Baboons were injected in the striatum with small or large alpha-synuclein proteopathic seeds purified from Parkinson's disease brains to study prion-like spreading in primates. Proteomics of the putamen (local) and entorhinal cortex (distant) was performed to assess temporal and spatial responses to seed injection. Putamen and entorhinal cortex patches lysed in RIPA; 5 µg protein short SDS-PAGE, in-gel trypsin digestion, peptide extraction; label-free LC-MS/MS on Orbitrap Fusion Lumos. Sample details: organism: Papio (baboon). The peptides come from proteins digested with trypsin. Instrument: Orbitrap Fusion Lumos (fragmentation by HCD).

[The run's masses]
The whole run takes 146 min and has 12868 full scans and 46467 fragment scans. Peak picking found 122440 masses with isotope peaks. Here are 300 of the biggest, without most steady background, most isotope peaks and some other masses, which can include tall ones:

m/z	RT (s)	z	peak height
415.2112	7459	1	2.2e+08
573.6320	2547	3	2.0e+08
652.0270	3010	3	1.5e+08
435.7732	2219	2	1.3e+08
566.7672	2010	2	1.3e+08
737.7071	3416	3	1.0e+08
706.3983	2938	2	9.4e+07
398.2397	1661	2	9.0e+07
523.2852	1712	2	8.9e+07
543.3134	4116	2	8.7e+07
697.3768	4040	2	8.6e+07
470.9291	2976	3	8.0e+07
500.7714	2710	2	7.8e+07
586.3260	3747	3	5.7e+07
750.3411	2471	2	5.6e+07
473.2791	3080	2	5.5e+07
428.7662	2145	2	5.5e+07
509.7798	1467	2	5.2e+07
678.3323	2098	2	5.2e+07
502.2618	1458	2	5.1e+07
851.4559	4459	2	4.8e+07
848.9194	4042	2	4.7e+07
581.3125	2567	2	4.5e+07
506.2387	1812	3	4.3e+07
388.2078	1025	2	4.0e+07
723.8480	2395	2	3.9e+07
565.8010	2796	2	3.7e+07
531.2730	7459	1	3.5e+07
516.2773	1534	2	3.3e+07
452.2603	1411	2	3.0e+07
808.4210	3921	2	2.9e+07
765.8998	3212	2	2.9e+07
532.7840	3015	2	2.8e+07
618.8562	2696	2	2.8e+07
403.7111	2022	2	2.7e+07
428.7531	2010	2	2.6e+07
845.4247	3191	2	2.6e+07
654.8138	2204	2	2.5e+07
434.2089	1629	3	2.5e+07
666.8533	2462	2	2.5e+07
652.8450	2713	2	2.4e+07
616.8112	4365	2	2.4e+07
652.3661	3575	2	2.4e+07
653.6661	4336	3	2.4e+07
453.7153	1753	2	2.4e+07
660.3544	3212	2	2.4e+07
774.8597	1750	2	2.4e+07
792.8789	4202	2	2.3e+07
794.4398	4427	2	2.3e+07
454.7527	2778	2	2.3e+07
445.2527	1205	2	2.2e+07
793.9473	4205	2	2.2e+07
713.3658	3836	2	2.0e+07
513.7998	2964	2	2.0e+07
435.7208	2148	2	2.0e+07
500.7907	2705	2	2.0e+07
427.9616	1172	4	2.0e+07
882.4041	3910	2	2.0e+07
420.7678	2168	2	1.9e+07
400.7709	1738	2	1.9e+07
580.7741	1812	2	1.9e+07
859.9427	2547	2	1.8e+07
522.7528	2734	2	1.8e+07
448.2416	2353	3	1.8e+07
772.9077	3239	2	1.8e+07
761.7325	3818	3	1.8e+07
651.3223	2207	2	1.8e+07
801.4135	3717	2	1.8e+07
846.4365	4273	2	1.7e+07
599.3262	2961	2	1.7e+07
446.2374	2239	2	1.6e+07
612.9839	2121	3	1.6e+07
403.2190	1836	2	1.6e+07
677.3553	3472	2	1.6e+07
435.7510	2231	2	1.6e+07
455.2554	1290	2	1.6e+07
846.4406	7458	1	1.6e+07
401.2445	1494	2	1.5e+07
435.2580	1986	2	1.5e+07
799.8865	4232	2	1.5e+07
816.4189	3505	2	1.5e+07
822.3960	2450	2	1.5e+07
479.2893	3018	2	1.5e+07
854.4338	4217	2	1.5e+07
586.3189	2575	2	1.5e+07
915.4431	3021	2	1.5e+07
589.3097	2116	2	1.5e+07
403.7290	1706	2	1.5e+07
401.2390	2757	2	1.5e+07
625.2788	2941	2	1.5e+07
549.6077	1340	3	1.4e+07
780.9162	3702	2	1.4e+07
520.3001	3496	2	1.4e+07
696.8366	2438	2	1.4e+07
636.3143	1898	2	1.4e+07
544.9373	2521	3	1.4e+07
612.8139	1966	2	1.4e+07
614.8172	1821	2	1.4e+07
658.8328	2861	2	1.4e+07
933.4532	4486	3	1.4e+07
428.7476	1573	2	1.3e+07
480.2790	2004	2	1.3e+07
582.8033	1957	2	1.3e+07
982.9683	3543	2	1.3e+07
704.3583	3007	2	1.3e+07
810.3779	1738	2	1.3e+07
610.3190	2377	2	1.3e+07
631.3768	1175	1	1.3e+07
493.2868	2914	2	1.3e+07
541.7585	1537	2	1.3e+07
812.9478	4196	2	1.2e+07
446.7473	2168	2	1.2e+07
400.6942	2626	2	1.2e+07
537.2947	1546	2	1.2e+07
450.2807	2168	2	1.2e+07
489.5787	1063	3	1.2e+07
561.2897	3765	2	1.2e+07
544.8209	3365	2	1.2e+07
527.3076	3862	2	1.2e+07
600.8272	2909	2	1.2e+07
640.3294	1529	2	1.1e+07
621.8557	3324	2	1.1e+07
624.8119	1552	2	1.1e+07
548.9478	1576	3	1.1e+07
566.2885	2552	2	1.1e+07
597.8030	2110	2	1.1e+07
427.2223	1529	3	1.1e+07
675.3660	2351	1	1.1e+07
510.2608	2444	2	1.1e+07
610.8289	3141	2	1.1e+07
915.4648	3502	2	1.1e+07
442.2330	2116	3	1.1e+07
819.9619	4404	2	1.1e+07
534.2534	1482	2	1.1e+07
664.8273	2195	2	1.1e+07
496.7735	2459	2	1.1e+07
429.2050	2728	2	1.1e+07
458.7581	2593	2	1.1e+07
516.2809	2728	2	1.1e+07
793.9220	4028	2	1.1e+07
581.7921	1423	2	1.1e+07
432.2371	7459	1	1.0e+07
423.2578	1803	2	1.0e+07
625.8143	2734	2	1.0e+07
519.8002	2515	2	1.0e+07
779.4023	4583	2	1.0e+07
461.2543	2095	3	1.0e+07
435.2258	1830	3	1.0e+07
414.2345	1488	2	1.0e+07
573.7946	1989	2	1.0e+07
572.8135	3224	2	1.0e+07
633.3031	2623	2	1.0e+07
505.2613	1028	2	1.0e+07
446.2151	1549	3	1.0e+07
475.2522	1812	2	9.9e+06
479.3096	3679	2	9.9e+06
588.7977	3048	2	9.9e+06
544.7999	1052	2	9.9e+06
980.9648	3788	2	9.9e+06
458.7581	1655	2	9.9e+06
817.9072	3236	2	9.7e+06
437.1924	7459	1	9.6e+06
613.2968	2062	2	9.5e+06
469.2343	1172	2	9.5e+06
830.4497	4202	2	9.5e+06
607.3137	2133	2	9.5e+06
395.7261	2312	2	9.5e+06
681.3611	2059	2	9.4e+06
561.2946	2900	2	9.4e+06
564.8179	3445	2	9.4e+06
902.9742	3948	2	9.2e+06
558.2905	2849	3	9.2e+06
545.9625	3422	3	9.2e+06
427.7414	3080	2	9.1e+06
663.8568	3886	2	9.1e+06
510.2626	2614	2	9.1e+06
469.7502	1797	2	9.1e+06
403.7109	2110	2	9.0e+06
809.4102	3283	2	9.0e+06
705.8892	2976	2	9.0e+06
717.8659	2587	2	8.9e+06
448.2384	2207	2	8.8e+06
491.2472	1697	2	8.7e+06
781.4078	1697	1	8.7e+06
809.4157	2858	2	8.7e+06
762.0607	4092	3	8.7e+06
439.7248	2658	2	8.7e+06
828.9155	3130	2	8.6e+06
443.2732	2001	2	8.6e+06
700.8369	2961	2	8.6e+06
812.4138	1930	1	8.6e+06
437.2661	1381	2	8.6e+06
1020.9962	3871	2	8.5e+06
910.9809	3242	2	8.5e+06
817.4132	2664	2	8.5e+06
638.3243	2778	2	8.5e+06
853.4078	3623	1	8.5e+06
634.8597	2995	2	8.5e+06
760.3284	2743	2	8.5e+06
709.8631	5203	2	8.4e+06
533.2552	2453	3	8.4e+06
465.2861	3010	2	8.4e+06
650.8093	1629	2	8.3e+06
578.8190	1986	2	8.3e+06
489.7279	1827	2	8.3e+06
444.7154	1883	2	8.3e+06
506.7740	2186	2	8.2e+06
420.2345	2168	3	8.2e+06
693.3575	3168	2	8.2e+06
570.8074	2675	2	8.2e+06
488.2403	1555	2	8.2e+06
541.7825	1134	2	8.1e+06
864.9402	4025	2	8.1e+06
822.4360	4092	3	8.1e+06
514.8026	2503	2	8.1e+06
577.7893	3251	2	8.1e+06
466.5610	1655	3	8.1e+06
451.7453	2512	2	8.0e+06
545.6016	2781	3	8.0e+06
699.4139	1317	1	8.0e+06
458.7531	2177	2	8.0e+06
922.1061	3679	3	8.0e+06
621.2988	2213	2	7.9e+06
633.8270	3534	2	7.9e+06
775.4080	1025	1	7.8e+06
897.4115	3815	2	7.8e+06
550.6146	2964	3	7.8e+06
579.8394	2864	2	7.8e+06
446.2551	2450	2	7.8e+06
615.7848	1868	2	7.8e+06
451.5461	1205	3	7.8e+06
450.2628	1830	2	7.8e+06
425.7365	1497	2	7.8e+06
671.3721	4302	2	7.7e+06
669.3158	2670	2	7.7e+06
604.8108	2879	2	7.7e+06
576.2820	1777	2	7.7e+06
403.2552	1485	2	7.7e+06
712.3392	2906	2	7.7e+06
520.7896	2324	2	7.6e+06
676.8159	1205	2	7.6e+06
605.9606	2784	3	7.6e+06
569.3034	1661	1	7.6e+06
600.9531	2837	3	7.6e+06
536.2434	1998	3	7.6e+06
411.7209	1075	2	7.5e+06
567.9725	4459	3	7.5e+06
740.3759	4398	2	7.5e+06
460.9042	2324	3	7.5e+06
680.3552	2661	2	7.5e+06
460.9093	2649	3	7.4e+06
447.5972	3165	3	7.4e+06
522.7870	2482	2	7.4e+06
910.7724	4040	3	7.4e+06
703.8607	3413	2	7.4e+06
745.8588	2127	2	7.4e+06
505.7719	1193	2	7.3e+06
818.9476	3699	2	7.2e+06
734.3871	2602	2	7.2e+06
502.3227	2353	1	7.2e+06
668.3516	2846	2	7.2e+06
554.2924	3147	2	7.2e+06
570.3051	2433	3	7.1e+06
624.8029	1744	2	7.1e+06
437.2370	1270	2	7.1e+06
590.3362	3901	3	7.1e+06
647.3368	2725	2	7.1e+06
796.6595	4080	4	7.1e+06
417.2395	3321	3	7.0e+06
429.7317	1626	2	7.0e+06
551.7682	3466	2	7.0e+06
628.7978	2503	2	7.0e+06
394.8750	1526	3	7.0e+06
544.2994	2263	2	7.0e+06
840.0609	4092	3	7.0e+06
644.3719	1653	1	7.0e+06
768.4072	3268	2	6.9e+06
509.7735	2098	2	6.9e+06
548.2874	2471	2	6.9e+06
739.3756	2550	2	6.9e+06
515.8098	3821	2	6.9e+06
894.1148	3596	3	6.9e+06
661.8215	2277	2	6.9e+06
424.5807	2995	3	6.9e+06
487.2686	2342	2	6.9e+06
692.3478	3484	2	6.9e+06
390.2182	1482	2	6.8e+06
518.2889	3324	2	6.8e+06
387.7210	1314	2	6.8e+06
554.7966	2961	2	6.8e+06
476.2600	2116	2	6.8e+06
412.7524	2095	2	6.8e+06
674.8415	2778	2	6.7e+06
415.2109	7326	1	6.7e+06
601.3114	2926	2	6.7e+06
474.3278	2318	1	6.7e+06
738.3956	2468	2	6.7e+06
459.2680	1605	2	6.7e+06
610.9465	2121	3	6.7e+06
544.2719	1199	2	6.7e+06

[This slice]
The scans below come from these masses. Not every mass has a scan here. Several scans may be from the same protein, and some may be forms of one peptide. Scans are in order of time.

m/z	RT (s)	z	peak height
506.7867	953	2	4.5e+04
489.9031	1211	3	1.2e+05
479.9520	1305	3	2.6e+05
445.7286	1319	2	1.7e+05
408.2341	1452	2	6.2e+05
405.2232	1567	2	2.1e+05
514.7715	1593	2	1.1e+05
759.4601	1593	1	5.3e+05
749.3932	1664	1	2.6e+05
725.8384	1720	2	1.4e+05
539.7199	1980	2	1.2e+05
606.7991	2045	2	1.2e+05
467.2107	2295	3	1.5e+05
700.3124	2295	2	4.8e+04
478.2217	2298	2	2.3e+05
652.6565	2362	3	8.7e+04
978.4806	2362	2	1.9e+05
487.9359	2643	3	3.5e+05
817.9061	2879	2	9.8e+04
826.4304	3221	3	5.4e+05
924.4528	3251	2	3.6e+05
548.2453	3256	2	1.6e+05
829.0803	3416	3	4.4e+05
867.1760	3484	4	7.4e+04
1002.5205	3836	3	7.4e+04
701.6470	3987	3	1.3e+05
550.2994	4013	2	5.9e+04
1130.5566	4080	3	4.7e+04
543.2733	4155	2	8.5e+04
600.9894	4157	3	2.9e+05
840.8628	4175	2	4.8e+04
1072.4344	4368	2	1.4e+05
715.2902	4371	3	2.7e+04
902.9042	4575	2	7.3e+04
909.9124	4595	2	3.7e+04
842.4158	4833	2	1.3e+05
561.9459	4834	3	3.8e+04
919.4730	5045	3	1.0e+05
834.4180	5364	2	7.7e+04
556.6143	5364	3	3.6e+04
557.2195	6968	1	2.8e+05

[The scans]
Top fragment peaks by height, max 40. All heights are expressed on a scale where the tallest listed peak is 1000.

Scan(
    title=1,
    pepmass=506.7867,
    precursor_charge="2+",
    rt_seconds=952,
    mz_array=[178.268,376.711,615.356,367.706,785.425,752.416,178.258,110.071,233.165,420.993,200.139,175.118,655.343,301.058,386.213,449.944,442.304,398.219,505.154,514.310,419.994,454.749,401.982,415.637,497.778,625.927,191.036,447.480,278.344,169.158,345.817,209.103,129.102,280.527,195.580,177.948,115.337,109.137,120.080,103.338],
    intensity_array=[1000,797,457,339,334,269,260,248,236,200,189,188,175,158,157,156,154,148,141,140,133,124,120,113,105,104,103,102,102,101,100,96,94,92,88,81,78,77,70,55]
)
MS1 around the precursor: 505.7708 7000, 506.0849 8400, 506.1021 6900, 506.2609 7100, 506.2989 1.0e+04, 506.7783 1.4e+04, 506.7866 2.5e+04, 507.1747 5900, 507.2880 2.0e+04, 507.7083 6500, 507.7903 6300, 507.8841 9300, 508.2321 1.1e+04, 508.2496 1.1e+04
Assignment: FIHTKPNR
Match probability: 99%
Competing matches: -
From: Neuroligin 4 Y-linked (NLGN4Y, A0A2I3MYY3, Papio anubis)
Peaks accounted for:
110.071 imm H
120.080 imm F
175.118 y1
233.165 a2
367.706 y6-H2O(2+)
376.711 y6(2+)
386.213 y3
398.219 b3
497.778 precursor-H2O(2+)
514.310 y4
615.356 y5
752.416 y6

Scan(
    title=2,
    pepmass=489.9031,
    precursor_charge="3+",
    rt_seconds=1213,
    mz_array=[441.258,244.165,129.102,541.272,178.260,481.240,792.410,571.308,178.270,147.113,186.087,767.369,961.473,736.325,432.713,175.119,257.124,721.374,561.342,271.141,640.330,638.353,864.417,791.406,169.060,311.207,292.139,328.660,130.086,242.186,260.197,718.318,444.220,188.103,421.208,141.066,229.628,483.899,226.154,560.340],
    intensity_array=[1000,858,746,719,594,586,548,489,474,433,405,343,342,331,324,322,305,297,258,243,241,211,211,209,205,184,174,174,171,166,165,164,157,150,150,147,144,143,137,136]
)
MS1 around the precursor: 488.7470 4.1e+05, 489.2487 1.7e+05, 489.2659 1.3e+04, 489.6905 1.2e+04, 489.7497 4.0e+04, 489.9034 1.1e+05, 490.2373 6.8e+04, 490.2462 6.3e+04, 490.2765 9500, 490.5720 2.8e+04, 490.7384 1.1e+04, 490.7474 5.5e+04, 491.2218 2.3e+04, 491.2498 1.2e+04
Assignment: QSPGHPPPEPGPDR
Match probability: 90%
Competing matches: -
From: cAMP-dependent protein kinase type II-alpha regulatory subunit (PRKAR2A, A0A096N538, Papio anubis)
Peaks accounted for:
175.119 y1
188.103 a2
271.141 y5(2+)
292.139 internal PGH
421.208 internal PPPE
432.713 y8(2+)
444.220 y4
481.240 y9(2+)
483.899 precursor-H2O(3+)
541.272 y5
767.369 y7
864.417 y8
961.473 y9

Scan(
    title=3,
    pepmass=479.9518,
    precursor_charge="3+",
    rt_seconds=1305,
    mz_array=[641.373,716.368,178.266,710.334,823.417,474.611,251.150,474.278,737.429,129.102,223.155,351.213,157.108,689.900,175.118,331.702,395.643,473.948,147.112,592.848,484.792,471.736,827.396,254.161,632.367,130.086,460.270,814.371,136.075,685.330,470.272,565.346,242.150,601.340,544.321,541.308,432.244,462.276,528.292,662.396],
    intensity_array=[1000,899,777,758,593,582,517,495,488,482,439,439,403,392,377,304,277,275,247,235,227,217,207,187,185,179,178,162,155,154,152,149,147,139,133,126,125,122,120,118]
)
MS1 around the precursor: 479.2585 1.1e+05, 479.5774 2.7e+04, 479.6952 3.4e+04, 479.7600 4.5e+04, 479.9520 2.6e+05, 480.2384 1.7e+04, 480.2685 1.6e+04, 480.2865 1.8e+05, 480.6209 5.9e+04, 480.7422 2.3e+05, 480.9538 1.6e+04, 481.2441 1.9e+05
Assignment: RPPPPRPVAPPTR
Match probability: 99%
Competing matches: -
From: Synaptojanin-1 (SYNJ1, A0A2I3MT38, Papio anubis)
Peaks accounted for:
157.108 y1-H2O
175.118 y1
254.161 b2
351.213 b3
470.272 y4
473.948 precursor-H2O(3+)
474.278 precursor-NH3(3+)
474.611 precursor-NH3(3+) isotope
484.792 b9(2+)
528.292 b5-NH3
541.308 y5
544.321 y10(2+)
592.848 y11(2+)
632.367 b12(2+)
641.373 y12(2+)
737.429 y7

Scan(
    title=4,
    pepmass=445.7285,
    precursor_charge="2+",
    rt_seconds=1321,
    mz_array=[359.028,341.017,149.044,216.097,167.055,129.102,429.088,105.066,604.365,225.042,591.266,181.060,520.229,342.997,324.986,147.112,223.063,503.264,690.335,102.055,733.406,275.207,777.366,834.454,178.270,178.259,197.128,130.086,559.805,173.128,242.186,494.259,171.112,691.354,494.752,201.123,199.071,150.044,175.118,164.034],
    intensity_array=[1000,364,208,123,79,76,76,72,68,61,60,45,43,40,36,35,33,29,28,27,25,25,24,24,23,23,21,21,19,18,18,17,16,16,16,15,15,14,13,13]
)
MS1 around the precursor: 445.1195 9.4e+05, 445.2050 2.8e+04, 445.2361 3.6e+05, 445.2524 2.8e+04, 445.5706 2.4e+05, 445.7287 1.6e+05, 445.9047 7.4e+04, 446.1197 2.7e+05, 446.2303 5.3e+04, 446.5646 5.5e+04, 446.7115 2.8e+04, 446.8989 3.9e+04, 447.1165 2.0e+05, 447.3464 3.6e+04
Assignment: TVVQGC[Carbamidomethyl]AR
Match probability: 90%
Competing matches: -
From: Arf-GAP with SH3 domain, ANK repeat and PH domain-containing protein 3 (ASAP3, A0A096NWB0, Papio anubis)
Peaks accounted for:
173.128 a2
175.118 y1
201.123 b2
591.266 y5
690.335 y6

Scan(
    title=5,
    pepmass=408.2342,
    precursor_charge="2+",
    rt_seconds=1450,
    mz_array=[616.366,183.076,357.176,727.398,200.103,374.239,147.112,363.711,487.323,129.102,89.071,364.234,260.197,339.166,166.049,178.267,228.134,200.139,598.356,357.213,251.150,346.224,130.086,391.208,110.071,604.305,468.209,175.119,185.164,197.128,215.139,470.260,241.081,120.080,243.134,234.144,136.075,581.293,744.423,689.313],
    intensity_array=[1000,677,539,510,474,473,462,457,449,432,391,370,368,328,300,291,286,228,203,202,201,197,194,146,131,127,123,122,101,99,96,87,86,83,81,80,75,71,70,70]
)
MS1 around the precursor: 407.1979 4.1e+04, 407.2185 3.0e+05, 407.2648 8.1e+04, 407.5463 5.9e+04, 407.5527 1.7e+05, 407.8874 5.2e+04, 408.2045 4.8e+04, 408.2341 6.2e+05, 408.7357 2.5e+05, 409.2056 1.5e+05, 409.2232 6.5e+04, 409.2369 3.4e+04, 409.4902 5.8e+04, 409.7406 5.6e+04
Assignment: AQEINIK
Match probability: 99%
Competing matches: -
From: Heat shock protein 105 kDa (HSPH1, A0A096MWZ0, Papio anubis)
Peaks accounted for:
129.102 y1-H2O
130.086 y1-NH3
147.112 y1
183.076 b2-NH3
200.103 b2
200.139 internal IN-CO
215.139 internal EI-CO
228.134 internal IN
243.134 internal EI
260.197 y2
339.166 internal EIN-H2O
357.176 internal EIN
357.213 y3-NH3
363.711 y6-H2O(2+)
374.239 y3
470.260 internal EINI
487.323 y4
598.356 y5-H2O
616.366 y5
727.398 y6-NH3
744.423 y6

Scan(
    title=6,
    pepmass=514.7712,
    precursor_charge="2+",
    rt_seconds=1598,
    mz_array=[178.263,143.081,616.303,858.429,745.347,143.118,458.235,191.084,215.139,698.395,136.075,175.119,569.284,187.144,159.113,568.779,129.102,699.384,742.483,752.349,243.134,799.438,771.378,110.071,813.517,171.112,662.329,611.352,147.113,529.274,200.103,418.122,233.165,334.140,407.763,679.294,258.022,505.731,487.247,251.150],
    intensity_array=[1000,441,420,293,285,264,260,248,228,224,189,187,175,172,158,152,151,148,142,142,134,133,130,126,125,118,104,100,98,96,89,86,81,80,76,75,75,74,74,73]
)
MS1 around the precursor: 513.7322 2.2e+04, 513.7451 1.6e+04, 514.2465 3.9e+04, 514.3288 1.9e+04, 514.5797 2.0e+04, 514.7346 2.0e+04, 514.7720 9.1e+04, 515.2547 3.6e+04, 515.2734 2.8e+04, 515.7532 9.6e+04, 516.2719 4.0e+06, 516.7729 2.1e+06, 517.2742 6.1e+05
Assignment: AVLESAPADR
Match probability: 99%
Competing matches: -
From: Ras protein specific guanine nucleotide releasing factor 2 (RASGRF2, A0A096MMY2, Papio anubis)
Peaks accounted for:
143.118 a2
171.112 b2
175.119 y1
458.235 y4
529.274 y5
616.303 y6
745.347 y7
858.429 y8

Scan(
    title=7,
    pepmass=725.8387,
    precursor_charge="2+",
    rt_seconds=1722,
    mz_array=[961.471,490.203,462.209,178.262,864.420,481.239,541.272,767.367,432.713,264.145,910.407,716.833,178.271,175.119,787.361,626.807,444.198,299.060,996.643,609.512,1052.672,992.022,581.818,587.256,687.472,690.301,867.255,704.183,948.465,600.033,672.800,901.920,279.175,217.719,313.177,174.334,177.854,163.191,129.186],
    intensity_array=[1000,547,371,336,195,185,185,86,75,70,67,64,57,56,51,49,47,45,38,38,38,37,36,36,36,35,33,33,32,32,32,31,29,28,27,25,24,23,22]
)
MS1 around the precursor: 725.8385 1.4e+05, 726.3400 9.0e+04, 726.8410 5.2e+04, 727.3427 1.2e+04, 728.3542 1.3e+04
Against scan 2, the neutral mass is about 17.02 Da lighter. The peaks in common include that scan's y1, y5, y7, y8, y8(2+), y9 and y9(2+).
Assignment: [Gln->pyro-Glu]-QSPGHPPPEPGPDR
Match probability: 90%
Competing matches: -
From: cAMP-dependent protein kinase type II-alpha regulatory subunit (PRKAR2A, A0A096N538, Papio anubis)
Peaks accounted for:
175.119 y1
432.713 y8(2+)
462.209 a5
481.239 y9(2+)
490.203 b5
541.272 y5
587.256 b6
626.807 y12(2+)
716.833 precursor-H2O(2+)
767.367 y7
864.420 y8
910.407 b9
961.471 y9

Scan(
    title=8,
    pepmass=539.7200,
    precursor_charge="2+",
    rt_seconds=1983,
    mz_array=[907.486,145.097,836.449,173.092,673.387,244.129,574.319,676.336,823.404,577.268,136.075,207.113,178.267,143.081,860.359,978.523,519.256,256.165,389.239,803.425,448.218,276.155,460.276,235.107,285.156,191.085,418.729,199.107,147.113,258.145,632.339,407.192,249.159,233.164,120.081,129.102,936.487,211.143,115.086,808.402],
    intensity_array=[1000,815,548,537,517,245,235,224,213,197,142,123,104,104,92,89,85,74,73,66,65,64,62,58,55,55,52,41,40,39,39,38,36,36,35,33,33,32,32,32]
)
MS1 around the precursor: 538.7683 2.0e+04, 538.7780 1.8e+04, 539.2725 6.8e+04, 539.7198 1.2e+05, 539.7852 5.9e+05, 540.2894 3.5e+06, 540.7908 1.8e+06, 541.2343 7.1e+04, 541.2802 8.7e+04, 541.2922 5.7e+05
Assignment: SMC[Carbamidomethyl]ENFYK
Match probability: 90%
Competing matches: -
From: Synaptojanin-1 (SYNJ1, A0A2I3MT38, Papio anubis)
Peaks accounted for:
120.081 imm F
129.102 y1-H2O
136.075 imm Y
147.113 y1
191.085 a2
860.359 y6
Probable co-eluting peptide: TAAYVNAIEK/2 at m/z 540.29, with b2 173.092, b3 244.129, y2 276.155, y3 389.239, b4 407.192, y4 460.276, y5 574.319, y6 673.387, y7 836.449, y8 907.486, y9 978.523

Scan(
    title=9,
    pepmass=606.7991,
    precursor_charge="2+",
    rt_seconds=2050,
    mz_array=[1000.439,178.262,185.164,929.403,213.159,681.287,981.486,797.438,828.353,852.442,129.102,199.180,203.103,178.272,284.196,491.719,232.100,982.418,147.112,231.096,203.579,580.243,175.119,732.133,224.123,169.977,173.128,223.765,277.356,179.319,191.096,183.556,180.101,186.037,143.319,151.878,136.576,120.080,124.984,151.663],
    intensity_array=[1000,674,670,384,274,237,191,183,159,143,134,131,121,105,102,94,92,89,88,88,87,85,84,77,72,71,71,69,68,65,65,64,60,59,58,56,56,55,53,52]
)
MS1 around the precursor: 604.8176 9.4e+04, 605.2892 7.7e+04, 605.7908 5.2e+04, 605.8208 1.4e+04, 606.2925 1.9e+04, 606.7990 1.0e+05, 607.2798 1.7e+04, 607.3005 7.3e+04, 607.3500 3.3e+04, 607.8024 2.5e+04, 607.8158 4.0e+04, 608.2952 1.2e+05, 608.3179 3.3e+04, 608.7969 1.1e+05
Assignment: VIATFTC[Carbamidomethyl]SGEK
Match probability: 99%
Competing matches: -
From: 4-trimethylaminobutyraldehyde dehydrogenase (A0A096NWR4, Papio anubis)
Peaks accounted for:
120.080 imm F
129.102 y1-H2O
147.112 y1
185.164 a2
213.159 b2
284.196 b3
491.719 y9-H2O(2+)
580.243 y5
681.287 y6
828.353 y7
929.403 y8
1000.439 y9

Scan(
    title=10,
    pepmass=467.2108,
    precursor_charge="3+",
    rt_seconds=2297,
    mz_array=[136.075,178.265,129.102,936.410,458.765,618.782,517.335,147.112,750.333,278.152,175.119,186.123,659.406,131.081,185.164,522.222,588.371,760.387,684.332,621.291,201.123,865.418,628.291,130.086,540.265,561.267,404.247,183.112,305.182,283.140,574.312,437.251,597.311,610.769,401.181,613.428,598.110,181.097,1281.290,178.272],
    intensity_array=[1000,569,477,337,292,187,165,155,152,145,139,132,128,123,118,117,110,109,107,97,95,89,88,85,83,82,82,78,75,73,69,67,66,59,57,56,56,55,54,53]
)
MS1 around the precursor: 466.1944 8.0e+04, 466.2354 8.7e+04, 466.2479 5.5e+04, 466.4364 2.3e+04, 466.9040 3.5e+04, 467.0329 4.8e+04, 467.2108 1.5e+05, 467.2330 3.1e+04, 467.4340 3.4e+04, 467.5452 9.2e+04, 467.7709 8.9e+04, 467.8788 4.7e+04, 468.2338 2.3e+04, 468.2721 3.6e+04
Assignment: YDGKWEVDEMK
Match probability: 99%
Competing matches: -
From: Calnexin (CANX, A0A096MNZ8, Papio anubis)
Peaks accounted for:
129.102 y1-H2O
130.086 y1-NH3
136.075 imm Y
147.112 y1
278.152 y2
522.222 y4
561.267 y9(2+)
618.782 y10(2+)
621.291 y5
750.333 y6
936.410 y7

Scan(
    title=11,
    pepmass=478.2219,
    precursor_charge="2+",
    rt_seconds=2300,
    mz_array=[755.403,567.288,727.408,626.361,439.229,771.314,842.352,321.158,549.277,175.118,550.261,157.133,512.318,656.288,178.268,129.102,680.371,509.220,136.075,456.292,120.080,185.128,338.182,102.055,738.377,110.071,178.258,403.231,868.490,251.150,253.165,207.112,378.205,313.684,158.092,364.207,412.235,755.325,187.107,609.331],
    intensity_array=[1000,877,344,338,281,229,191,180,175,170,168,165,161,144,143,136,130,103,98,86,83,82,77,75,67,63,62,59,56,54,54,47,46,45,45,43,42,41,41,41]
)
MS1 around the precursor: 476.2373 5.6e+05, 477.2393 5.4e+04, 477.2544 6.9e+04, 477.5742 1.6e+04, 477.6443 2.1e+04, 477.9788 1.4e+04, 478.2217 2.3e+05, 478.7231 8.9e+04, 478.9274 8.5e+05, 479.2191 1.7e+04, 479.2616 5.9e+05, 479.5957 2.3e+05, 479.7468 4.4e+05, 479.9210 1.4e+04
Assignment: IADFGMC[Propionamide]K
Match probability: 75%
Competing matches: none of these, probability 25%
From: Protein kinase C (PRKCB, A0A8I5MXX9, Papio anubis), if the peptide is right
Peaks accounted for:
120.080 imm F
129.102 y1-H2O
157.133 a2
185.128 b2
321.158 y2
509.220 y4
656.288 y5
771.314 y6
842.352 y7

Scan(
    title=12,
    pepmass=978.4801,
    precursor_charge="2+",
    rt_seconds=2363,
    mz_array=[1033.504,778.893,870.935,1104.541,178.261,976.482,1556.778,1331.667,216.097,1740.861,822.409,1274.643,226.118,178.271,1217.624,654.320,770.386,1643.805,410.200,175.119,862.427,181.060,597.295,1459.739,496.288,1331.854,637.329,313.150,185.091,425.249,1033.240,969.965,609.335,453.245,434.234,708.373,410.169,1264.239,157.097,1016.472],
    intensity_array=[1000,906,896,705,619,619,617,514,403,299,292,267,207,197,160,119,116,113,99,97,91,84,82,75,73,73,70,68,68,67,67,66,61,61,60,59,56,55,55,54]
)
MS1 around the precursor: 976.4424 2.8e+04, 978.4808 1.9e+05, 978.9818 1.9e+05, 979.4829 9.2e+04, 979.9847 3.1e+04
Assignment: SQPSPQGGLAGPGPAGYSTAR
Match probability: 99%
Competing matches: -
From: Synaptojanin-1 (SYNJ1, A0A2I3MT38, Papio anubis)
Peaks accounted for:
157.097 internal PS-CO
175.119 y1
185.091 internal PS
216.097 b2
226.118 internal QP
313.150 b3
410.200 internal QPSP
434.234 y4
453.245 internal PQGGL
597.295 y5
654.320 y6
770.386 y17-NH3(2+)
778.893 y17(2+)
822.409 y8
862.427 y19-NH3(2+)
870.935 y19(2+)
969.965 precursor-NH3(2+)
976.482 y10
1016.472 y11-NH3
1033.504 y11
1104.541 y12
1217.624 y13
1274.643 y14
1331.667 y15
1556.778 y17
1643.805 y18
1740.861 y19

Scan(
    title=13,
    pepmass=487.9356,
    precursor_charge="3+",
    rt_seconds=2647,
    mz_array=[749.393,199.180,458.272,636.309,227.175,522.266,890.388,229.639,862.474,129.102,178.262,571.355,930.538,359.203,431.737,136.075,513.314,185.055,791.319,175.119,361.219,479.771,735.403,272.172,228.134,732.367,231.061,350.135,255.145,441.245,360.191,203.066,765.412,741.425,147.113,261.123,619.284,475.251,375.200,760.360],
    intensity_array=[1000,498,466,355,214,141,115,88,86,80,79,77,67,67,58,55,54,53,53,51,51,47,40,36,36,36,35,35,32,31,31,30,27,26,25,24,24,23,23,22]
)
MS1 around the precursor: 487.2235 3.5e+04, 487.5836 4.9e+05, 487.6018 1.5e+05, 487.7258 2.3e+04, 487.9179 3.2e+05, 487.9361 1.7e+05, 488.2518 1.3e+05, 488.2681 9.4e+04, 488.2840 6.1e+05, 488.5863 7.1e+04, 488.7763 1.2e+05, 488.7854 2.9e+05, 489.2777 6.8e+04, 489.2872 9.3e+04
Assignment: unknown

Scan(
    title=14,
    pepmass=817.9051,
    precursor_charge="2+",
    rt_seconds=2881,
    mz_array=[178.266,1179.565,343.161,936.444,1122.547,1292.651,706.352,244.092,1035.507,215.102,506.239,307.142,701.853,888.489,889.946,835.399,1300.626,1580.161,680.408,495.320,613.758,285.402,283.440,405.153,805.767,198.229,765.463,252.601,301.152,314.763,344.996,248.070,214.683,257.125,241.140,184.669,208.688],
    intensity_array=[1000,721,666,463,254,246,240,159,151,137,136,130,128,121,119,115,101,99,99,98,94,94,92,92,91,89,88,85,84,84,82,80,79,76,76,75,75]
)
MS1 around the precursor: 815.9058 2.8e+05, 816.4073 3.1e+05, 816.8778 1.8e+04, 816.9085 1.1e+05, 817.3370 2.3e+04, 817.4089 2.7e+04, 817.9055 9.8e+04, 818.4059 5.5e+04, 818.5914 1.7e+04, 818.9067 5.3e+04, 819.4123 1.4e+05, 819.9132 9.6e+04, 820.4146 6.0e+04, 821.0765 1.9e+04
Assignment: no reliable match

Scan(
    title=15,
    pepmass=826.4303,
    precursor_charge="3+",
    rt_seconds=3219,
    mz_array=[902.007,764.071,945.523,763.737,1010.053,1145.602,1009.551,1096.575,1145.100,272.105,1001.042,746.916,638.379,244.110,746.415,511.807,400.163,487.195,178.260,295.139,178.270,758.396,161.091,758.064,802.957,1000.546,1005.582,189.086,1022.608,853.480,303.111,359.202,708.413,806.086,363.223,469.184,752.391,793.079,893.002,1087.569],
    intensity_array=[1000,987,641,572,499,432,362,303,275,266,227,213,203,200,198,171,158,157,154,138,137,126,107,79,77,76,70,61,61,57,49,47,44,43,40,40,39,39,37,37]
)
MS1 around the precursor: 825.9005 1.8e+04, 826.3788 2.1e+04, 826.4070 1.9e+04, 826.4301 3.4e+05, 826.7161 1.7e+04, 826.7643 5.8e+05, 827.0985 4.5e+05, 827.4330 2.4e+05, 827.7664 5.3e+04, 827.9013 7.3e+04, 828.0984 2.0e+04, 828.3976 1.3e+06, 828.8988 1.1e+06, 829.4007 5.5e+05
Assignment: TSPC[Propionamide]QSPTISEGPVPSLPIRPSR
Match probability: 90%
Competing matches: -
From: Synaptojanin-1 (SYNJ1, A0A2I3MT38, Papio anubis)
Peaks accounted for:
161.091 a2
189.086 b2
244.110 internal PC[Propionamide]-CO
272.105 internal PC[Propionamide]
303.111 internal C[Propionamide]Q
359.202 y3
363.223 y6(2+)
400.163 internal PC[Propionamide]Q
487.195 internal SPC[Propionamide]Q
511.807 y9(2+)
638.379 y12(2+)
708.413 y6-NH3
746.415 y14(2+)
746.916 y14(2+) isotope
763.737 y21(3+)
764.071 y21(3+) isotope
802.957 y15(2+)
853.480 y16(2+)
893.002 y17-H2O(2+)
902.007 y17(2+)
945.523 y18(2+)
1000.546 y19-H2O(2+)
1001.042 y19-NH3(2+)
1005.582 y9-NH3
1009.551 y19(2+)
1010.053 y19(2+) isotope
1022.608 y9
1087.569 y20-H2O(2+)
1096.575 y20(2+)
1145.100 y21(2+)
1145.602 y21(2+) isotope

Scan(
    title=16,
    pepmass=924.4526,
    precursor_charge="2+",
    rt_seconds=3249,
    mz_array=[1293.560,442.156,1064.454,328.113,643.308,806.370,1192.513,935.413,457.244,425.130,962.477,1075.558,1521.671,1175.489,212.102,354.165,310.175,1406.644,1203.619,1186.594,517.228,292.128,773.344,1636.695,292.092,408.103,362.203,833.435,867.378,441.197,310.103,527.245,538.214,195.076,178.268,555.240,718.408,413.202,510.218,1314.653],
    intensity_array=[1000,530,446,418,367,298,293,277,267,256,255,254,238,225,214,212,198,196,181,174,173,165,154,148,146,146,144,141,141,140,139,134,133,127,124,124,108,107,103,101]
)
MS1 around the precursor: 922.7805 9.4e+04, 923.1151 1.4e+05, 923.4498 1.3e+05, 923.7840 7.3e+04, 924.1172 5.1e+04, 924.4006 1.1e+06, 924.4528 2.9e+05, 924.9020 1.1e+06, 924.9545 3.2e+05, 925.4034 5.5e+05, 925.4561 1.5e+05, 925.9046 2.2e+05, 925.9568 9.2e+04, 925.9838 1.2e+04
Assignment: [Gln->pyro-Glu]-QLEYQQLEDDKLSQK
Match probability: 99%
Competing matches: -
From: Erythrocyte membrane protein band 4.1 like 3 (EPB41L3, A0A2I3MPL2, Papio anubis)
Peaks accounted for:
354.165 b3
362.203 y3
517.228 b4
718.408 y6
773.344 b6
833.435 y7
962.477 y8
1075.558 y9
1186.594 y10-NH3
1203.619 y10
1314.653 y11-NH3
Probable co-eluting peptide: NPDDITQEEYGEFYK/2 at m/z 924.40, with b2 212.102, y2 310.175, b4 442.156, y3 457.244, b5 555.240, y5 643.308, y6 806.370, y7 935.413, y8 1064.454, y9 1192.513, y10 1293.560, y11 1406.644, y12 1521.671, y13 1636.695

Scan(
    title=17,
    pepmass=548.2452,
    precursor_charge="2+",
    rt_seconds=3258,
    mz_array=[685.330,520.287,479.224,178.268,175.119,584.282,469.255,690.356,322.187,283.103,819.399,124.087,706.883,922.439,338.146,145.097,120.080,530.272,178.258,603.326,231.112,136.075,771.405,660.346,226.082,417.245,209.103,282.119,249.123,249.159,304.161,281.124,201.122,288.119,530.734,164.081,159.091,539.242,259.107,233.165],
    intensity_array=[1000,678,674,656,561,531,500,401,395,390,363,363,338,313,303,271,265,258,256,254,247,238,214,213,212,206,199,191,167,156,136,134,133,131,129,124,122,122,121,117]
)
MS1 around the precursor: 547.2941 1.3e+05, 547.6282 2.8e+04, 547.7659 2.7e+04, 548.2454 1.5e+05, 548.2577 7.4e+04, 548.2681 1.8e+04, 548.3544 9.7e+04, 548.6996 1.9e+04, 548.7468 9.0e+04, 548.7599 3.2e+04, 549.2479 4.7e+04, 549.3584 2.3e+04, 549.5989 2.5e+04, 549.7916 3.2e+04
Assignment: [Gln->pyro-Glu]-QNGQTDFFR
Match probability: 99%
Competing matches: -
From: Tenascin-R (TNR, A0A096NDK5, Papio anubis)
Peaks accounted for:
120.080 imm F
175.119 y1
226.082 b2
283.103 b3
322.187 y2
469.255 y3
539.242 precursor-H2O(2+)
584.282 y4
685.330 y5

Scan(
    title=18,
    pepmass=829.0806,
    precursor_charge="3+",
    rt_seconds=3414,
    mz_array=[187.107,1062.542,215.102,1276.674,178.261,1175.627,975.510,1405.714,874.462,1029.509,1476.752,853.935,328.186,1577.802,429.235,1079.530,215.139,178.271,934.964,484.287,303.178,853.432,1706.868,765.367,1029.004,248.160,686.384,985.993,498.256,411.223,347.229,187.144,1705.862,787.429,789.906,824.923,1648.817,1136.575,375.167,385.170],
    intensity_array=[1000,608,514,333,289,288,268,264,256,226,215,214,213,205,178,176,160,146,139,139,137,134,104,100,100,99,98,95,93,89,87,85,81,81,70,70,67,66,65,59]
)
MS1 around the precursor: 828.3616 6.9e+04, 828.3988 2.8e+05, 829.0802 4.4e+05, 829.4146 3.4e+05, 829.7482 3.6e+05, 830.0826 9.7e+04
Assignment: DVLTSTYGATAETLSTSTTTHVTK
Match probability: 99%
Competing matches: -
From: Erythrocyte membrane protein band 4.1 like 1 (EPB41L1, A0A2I3M5V1, Papio anubis)
Peaks accounted for:
187.107 a2
187.144 internal LT-CO
215.102 b2
215.139 internal LT
248.160 y2
328.186 b3
347.229 y3
411.223 b4-H2O
429.235 b4
484.287 y4
498.256 b5-H2O
686.384 y6
787.429 y7
824.923 y16(2+)
853.432 y17(2+)
853.935 y17(2+) isotope
874.462 y8
934.964 y18(2+)
975.510 y9
1029.004 y20(2+)
1029.509 y20(2+) isotope
1062.542 y10
1079.530 y21(2+)
1175.627 y11
1276.674 y12
1405.714 y13
1476.752 y14
1577.802 y15
1705.862 y17
1706.868 y17 isotope

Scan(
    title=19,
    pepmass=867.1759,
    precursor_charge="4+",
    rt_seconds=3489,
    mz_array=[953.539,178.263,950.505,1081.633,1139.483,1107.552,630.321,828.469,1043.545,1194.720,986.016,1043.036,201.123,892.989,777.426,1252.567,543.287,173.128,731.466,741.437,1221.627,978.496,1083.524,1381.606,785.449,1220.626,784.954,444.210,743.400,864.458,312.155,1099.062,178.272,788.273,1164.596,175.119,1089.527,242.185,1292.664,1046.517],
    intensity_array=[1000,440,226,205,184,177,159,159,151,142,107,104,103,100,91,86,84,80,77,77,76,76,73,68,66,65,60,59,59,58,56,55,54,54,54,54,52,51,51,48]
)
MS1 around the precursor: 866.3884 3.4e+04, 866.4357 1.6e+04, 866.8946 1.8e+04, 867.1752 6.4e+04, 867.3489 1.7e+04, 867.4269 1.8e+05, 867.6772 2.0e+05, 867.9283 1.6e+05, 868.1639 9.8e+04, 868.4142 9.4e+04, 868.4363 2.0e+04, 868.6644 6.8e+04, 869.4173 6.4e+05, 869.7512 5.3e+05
Assignment: ISENYSDKSDIENADESSSSILKPLISPAAER
Match probability: 99%
Competing matches: -
From: Anion exchange protein (SLC4A4, A0A8I5NF08, Papio anubis)
Peaks accounted for:
173.128 a2
175.119 y1
201.123 b2
242.185 internal LK
312.155 b3-H2O
444.210 b4
543.287 y5
630.321 y6
741.437 y14(2+)
743.400 y7
784.954 y15(2+)
785.449 y15(2+) isotope
828.469 y16(2+)
892.989 y17(2+)
950.505 y18(2+)
953.539 y9
986.016 y19(2+)
1043.036 y20(2+)
1043.545 y20(2+) isotope
1081.633 y10
1099.062 y21-NH3(2+)
1139.483 b10
1194.720 y11
1221.627 y23(2+)
1252.567 b11
1381.606 b12

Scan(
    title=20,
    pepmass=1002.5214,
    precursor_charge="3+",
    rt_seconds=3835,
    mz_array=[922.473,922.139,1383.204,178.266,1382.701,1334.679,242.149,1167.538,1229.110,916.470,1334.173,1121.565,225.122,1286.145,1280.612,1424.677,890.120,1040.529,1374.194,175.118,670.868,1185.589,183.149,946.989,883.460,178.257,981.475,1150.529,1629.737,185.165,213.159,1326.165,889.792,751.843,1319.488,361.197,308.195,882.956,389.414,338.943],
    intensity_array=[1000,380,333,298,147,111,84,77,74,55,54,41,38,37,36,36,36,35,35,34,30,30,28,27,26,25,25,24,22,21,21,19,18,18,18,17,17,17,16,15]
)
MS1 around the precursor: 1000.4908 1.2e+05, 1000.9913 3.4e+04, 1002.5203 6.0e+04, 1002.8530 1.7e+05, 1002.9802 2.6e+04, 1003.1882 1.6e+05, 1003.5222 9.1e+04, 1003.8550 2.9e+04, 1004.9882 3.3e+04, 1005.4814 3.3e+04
Assignment: LQPPLSQYSVQALRPGSC[Carbamidomethyl]YE[Methyl]VSVSAVR
Match probability: 30%
Competing matches: none of these, probability 70%
From: Tenascin-R (TNR, A0A096NDK5, Papio anubis), if the peptide is right
Peaks accounted for:
175.118 y1
225.122 b2-NH3
242.149 b2
882.956 y16(2+)
883.460 y16(2+) isotope
889.792 y24(3+)
890.120 y24(3+) isotope
922.139 y25(3+)
922.473 y25(3+) isotope
946.989 y17(2+)
1121.565 y20(2+)
1185.589 y21(2+)
1229.110 y22(2+)
1334.173 y24(2+)
1334.679 y24(2+) isotope
1374.194 y25-NH3(2+)
1382.701 y25(2+)
1383.204 y25(2+) isotope
1424.677 y13

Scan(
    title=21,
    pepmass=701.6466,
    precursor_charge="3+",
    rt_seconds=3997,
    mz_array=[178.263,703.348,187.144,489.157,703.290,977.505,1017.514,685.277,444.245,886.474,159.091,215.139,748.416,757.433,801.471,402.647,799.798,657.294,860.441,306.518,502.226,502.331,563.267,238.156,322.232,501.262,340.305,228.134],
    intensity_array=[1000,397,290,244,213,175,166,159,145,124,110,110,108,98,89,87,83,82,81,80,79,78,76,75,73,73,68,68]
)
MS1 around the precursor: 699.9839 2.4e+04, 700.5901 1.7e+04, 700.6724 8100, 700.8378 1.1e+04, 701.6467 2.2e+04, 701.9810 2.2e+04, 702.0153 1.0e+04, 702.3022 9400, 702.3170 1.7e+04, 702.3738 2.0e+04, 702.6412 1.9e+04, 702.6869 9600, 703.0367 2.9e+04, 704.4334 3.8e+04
Assignment: no confident match

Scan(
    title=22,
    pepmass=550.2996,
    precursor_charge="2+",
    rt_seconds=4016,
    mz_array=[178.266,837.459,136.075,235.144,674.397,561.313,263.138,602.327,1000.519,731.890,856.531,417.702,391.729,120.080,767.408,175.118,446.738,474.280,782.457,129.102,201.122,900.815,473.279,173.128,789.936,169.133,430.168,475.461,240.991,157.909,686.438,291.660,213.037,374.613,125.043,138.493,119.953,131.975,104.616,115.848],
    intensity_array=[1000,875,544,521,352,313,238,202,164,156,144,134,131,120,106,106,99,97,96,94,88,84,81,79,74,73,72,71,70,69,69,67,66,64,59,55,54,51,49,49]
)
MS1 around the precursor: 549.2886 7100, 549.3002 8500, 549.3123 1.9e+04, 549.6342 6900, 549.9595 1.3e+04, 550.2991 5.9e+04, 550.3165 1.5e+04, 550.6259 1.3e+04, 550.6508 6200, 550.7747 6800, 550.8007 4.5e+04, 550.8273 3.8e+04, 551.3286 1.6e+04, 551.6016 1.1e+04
Assignment: VYYLSWLR
Match probability: 99%
Competing matches: -
From: non-specific serine/threonine protein kinase (MINK1, A0A096P2H5, Papio anubis)
Peaks accounted for:
136.075 imm Y
173.128 internal LS-CO
175.118 y1
201.122 internal LS
235.144 a2
263.138 b2
474.280 y3
561.313 y4
674.397 y5
837.459 y6
1000.519 y7

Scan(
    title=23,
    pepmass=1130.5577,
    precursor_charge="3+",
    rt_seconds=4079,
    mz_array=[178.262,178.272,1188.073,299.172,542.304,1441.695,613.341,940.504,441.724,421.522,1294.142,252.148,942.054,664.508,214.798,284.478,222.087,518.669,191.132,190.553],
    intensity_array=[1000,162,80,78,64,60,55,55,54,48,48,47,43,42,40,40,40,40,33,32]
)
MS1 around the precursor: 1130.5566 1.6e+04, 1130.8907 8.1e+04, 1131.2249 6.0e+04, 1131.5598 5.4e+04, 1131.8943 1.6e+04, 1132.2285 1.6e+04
Assignment: VQALNDVGFAPEPAVVM[Oxidation]GHSGEDLPMVAPGNVR
Match probability: 60%
Competing matches: none of these, probability 40%
From: Neuronal cell adhesion molecule (NRCAM, A0A2I3LP58, Papio anubis), if the peptide is right
Peaks accounted for:
299.172 b3
542.304 y5
613.341 y6
940.504 y9
1188.073 y23(2+)
1441.695 y14

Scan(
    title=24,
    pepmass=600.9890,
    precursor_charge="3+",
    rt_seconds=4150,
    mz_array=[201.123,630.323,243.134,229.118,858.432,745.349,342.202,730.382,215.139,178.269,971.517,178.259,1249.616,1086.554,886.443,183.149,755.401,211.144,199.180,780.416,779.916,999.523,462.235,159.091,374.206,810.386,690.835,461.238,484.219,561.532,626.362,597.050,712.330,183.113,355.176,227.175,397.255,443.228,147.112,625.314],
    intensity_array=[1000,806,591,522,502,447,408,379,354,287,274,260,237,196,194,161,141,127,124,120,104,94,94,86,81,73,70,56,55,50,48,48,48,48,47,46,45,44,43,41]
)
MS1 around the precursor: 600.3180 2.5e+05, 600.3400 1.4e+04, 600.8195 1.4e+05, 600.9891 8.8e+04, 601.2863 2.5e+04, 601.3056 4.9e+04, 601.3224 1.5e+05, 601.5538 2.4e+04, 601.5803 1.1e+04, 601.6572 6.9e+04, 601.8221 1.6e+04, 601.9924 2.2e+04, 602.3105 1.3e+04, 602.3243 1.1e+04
Assignment: IEVPLYSLMEQTHLK
Match probability: 99%
Competing matches: -
From: Heat shock protein 105 kDa (HSPH1, A0A096MWZ0, Papio anubis)
Peaks accounted for:
147.112 y1
215.139 a2
243.134 b2
342.202 b3
374.206 internal PLY
397.255 y3
461.238 internal PLYS
625.314 y10(2+)
626.362 y5
730.382 y12(2+)
755.401 y6
779.916 y13(2+)
780.416 y13(2+) isotope
886.443 y7
999.523 y8
1086.554 y9
1249.616 y10

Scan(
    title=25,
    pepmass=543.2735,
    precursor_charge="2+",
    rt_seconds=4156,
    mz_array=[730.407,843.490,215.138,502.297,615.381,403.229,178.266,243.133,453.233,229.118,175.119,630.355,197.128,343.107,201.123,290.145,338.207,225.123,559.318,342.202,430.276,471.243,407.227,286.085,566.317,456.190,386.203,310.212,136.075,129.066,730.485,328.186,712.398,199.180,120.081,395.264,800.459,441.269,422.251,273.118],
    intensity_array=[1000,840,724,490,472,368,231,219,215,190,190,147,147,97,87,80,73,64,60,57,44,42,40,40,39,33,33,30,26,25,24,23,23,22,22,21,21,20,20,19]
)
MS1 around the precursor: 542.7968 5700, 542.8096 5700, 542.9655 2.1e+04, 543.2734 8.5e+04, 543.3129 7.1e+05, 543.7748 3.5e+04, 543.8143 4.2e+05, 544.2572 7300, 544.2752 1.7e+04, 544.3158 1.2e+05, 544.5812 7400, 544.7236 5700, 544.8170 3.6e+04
Assignment: C[Pyro-carbamidomethyl]AAGLAELAAR
Match probability: 40%
Competing matches: none of these, probability 60%
From: COP9 signalosome complex subunit 1 (GPS1, A0A2I3M117, Papio anubis), if the peptide is right
Peaks accounted for:
175.119 y1
286.085 b3
343.107 b4
430.276 y4
456.190 b5
559.318 y5
630.355 y6
800.459 y8

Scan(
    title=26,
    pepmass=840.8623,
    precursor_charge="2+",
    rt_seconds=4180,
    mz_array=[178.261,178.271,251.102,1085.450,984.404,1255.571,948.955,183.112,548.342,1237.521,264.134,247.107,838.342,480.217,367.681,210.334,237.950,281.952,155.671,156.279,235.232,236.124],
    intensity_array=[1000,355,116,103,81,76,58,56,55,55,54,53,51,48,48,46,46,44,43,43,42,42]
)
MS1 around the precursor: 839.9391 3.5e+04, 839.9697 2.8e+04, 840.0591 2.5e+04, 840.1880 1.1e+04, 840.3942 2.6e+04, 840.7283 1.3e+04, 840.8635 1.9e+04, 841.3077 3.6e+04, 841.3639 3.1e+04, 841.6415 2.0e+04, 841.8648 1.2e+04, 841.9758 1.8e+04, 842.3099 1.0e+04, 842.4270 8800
Assignment: no confident match

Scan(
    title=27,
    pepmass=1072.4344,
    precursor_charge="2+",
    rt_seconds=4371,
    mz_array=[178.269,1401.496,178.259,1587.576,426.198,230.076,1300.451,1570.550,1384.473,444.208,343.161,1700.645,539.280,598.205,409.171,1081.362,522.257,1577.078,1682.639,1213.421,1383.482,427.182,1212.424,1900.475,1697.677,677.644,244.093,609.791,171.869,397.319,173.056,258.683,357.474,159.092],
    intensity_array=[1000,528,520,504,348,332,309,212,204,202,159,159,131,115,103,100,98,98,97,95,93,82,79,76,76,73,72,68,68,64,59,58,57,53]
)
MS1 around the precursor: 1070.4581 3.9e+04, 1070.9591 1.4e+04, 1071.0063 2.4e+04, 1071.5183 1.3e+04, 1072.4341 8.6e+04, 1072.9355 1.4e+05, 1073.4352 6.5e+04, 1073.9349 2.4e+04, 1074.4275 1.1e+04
Assignment: DNLTLWTSDQQDEEAGEGN with a sodium ion in place of a proton (+21.982 Da); the site is not settled
Match probability: 90%
Competing matches: -
From: Tyrosine 3-monooxygenase/tryptophan 5-monooxygenase activation protein eta (YWHAH, A9CB38, Papio anubis)
Peaks accounted for:
159.092 imm W
173.056 y2-NH3
230.076 b2
244.093 internal DQ
343.161 b3
426.198 b4-H2O
427.182 b4-NH3
444.208 b4
539.280 b5-H2O
598.205 y6
1081.362 y10-NH3
1213.421 y11
1300.451 y12
1383.482 y13-H2O
1384.473 y13-NH3
1401.496 y13
1570.550 y14-NH3
1587.576 y14
1682.639 y15-H2O
1697.677 b14
1700.645 y15

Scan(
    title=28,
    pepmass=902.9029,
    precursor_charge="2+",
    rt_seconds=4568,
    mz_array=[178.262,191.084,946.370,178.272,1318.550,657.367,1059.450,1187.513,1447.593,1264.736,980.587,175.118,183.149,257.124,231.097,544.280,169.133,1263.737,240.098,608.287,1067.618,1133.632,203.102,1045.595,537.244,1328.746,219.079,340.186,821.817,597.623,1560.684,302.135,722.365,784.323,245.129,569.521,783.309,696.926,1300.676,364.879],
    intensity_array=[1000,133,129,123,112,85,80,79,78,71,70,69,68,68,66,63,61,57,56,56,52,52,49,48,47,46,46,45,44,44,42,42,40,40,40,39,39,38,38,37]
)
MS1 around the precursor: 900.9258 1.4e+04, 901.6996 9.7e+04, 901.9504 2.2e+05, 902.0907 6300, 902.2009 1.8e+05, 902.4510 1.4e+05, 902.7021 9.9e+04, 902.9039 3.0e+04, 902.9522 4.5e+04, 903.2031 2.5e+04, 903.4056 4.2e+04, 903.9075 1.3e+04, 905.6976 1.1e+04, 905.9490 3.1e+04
Assignment: FPLEMQIYC[Carbamidomethyl]FDADR
Match probability: 99%
Competing matches: -
From: Receptor-type tyrosine-protein phosphatase zeta (PTPRZ1, A0A096MQ68, Papio anubis)
Peaks accounted for:
175.118 y1
245.129 b2
783.309 y6
946.370 y7
1059.450 y8
1187.513 y9
1318.550 y10
1447.593 y11
1560.684 y12

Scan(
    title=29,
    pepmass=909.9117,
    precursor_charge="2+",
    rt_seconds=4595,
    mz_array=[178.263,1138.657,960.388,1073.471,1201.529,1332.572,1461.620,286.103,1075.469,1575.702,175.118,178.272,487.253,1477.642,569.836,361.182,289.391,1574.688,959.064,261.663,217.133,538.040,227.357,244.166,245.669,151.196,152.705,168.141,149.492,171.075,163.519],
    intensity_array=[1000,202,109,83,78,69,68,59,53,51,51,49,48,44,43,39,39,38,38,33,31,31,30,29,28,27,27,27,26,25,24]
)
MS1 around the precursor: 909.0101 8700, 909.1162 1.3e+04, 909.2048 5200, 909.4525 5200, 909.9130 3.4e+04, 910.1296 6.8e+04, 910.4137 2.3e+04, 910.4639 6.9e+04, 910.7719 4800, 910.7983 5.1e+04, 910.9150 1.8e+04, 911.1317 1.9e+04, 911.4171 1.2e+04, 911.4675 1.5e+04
Assignment: no reliable match

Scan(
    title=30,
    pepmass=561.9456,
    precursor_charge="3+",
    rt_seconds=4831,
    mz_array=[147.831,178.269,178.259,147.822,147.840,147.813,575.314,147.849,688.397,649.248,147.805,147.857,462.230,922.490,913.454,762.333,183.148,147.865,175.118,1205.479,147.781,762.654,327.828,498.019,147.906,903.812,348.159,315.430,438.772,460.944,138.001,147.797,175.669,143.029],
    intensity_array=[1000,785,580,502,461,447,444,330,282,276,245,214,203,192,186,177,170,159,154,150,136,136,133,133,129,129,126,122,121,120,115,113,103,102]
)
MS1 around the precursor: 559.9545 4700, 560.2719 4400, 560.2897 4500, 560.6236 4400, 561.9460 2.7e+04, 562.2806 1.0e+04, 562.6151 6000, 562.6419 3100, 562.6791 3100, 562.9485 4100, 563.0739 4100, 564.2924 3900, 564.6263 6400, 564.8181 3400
Assignment: LM[Oxidation]DGSEIFSLLESAR
Match probability: 90%
Competing matches: -
From: Erythrocyte membrane protein band 4.1 like 3 (EPB41L3, A0A2I3MPL2, Papio anubis)
Peaks accounted for:
175.118 y1
348.159 a3
462.230 y4
575.314 y5
649.248 b6
688.397 y6
762.333 b7
922.490 y8

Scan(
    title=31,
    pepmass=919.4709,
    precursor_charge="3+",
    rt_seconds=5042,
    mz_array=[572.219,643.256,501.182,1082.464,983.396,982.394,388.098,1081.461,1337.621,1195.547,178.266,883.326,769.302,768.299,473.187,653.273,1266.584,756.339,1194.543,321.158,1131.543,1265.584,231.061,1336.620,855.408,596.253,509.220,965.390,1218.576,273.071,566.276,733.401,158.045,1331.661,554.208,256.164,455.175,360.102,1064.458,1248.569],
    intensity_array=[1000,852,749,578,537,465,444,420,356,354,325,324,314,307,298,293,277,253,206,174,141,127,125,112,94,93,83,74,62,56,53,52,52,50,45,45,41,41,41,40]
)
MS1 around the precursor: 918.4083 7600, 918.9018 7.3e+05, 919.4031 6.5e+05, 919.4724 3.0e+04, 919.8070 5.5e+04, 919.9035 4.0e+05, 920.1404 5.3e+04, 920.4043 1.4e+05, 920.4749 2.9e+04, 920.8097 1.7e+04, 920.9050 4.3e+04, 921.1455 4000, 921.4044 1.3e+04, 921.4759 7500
Assignment: AAPYWITAPQNLVLSPGEDGTLIC[Carbamidomethyl]R[Methyl]
Match probability: 15%
Competing matches: AAPYWITAPQNLVLSPGED[Methyl]GTLIC[Carbamidomethyl]R, probability 10%; AAPYWITAPQNLVLSPGE[Methyl]DGTLIC[Carbamidomethyl]R, probability 10%; none of these, probability 65%
Same sequence; the site is what is uncertain.
From: Neuronal cell adhesion molecule (NRCAM, A0A2I3LP58, Papio anubis), if the peptide is right
Peaks accounted for (first sequence):
566.276 y10(2+)
733.401 y6
1131.543 y10
1218.576 y11
1331.661 y12

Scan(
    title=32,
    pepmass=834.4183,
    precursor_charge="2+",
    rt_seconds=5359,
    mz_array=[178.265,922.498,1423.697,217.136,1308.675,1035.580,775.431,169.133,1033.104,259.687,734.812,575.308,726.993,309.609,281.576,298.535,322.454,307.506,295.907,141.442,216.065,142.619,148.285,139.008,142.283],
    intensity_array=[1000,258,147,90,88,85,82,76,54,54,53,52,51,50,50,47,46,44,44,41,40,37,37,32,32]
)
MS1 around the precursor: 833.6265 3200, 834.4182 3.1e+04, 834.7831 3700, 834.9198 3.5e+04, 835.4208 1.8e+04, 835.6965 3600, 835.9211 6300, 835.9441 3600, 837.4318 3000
Assignment: LMDGSEIFSLLESAR
Match probability: 90%
Competing matches: -
From: Erythrocyte membrane protein band 4.1 like 3 (EPB41L3, A0A2I3MPL2, Papio anubis)
Peaks accounted for:
217.136 a2
575.308 y5
775.431 y7
922.498 y8
1035.580 y9
1308.675 y12
1423.697 y13

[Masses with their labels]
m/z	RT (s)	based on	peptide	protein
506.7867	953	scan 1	FIHTKPNR	NLGN4Y
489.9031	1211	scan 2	QSPGHPPPEPGPDR	PRKAR2A
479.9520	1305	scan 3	RPPPPRPVAPPTR	SYNJ1
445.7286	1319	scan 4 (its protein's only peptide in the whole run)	TVVQGC[Carbamidomethyl]AR	ASAP3 (rests on one peptide)
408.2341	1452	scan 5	AQEINIK	HSPH1
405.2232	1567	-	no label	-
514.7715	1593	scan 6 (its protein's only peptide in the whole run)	AVLESAPADR	RASGRF2 (rests on one peptide)
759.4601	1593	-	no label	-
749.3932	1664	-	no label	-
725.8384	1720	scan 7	[Gln->pyro-Glu]-QSPGHPPPEPGPDR	PRKAR2A
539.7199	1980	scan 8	SMC[Carbamidomethyl]ENFYK	SYNJ1
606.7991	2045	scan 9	VIATFTC[Carbamidomethyl]SGEK	4-trimethylaminobutyraldehyde dehydrogenase (A0A096NWR4)
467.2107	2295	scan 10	YDGKWEVDEMK	CANX
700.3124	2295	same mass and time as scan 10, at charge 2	YDGKWEVDEMK	CANX
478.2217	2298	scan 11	IADFGMC[Propionamide]K (uncertain)	PRKCB, if the peptide is right
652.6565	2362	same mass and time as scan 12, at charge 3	SQPSPQGGLAGPGPAGYSTAR	SYNJ1
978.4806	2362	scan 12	SQPSPQGGLAGPGPAGYSTAR	SYNJ1
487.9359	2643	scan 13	no label	-
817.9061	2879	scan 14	no label	-
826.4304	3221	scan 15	TSPC[Propionamide]QSPTISEGPVPSLPIRPSR	SYNJ1
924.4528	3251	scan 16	[Gln->pyro-Glu]-QLEYQQLEDDKLSQK	EPB41L3
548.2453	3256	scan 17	[Gln->pyro-Glu]-QNGQTDFFR	TNR
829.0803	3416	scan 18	DVLTSTYGATAETLSTSTTTHVTK	EPB41L1
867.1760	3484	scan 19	ISENYSDKSDIENADESSSSILKPLISPAAER	SLC4A4
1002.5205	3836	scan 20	LQPPLSQYSVQALRPGSC[Carbamidomethyl]YE[Methyl]VSVSAVR (only a guess)	TNR, if the peptide is right
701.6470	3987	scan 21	no label	-
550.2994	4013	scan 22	VYYLSWLR	MINK1
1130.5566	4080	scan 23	VQALNDVGFAPEPAVVM[Oxidation]GHSGEDLPMVAPGNVR (uncertain)	NRCAM, if the peptide is right
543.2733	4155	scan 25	C[Pyro-carbamidomethyl]AAGLAELAAR (only a guess)	GPS1, if the peptide is right
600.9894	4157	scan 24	IEVPLYSLMEQTHLK	HSPH1
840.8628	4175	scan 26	no label	-
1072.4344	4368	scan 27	DNLTLWTSDQQDEEAGEGN + a sodium ion in place of a proton (+21.982 Da) (site open)	YWHAH
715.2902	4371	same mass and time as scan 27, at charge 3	DNLTLWTSDQQDEEAGEGN + a sodium ion in place of a proton (+21.982 Da) (site open)	YWHAH
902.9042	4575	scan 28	FPLEMQIYC[Carbamidomethyl]FDADR	PTPRZ1
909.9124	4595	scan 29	no label	-
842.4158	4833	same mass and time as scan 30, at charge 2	LM[Oxidation]DGSEIFSLLESAR	EPB41L3
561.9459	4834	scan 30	LM[Oxidation]DGSEIFSLLESAR	EPB41L3
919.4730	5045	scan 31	AAPYWITAPQNLVLSPGEDGTLIC[Carbamidomethyl]R[Methyl] (only a guess)	NRCAM, if the peptide is right
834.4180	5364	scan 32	LMDGSEIFSLLESAR	EPB41L3
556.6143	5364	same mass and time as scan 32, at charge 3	LMDGSEIFSLLESAR	EPB41L3
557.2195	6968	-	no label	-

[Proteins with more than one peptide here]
- Scans 3, 8, 12 and 15: 4 peptides of Synaptojanin-1 (SYNJ1, A0A2I3MT38, Papio anubis). These scans cover residues 597-604, 1126-1148, 1185-1197 and 1253-1273 of its 1389 residues.
- Scans 5 and 24: 2 peptides of Heat shock protein 105 kDa (HSPH1, A0A096MWZ0, Papio anubis). These scans cover residues 444-458 and 909-915 of its 978 residues.
- Scans 16, 30 and 32: 2 peptides of Erythrocyte membrane protein band 4.1 like 3 (EPB41L3, A0A2I3MPL2, Papio anubis). These scans cover residues 221-235 and 959-973 of its 1254 residues.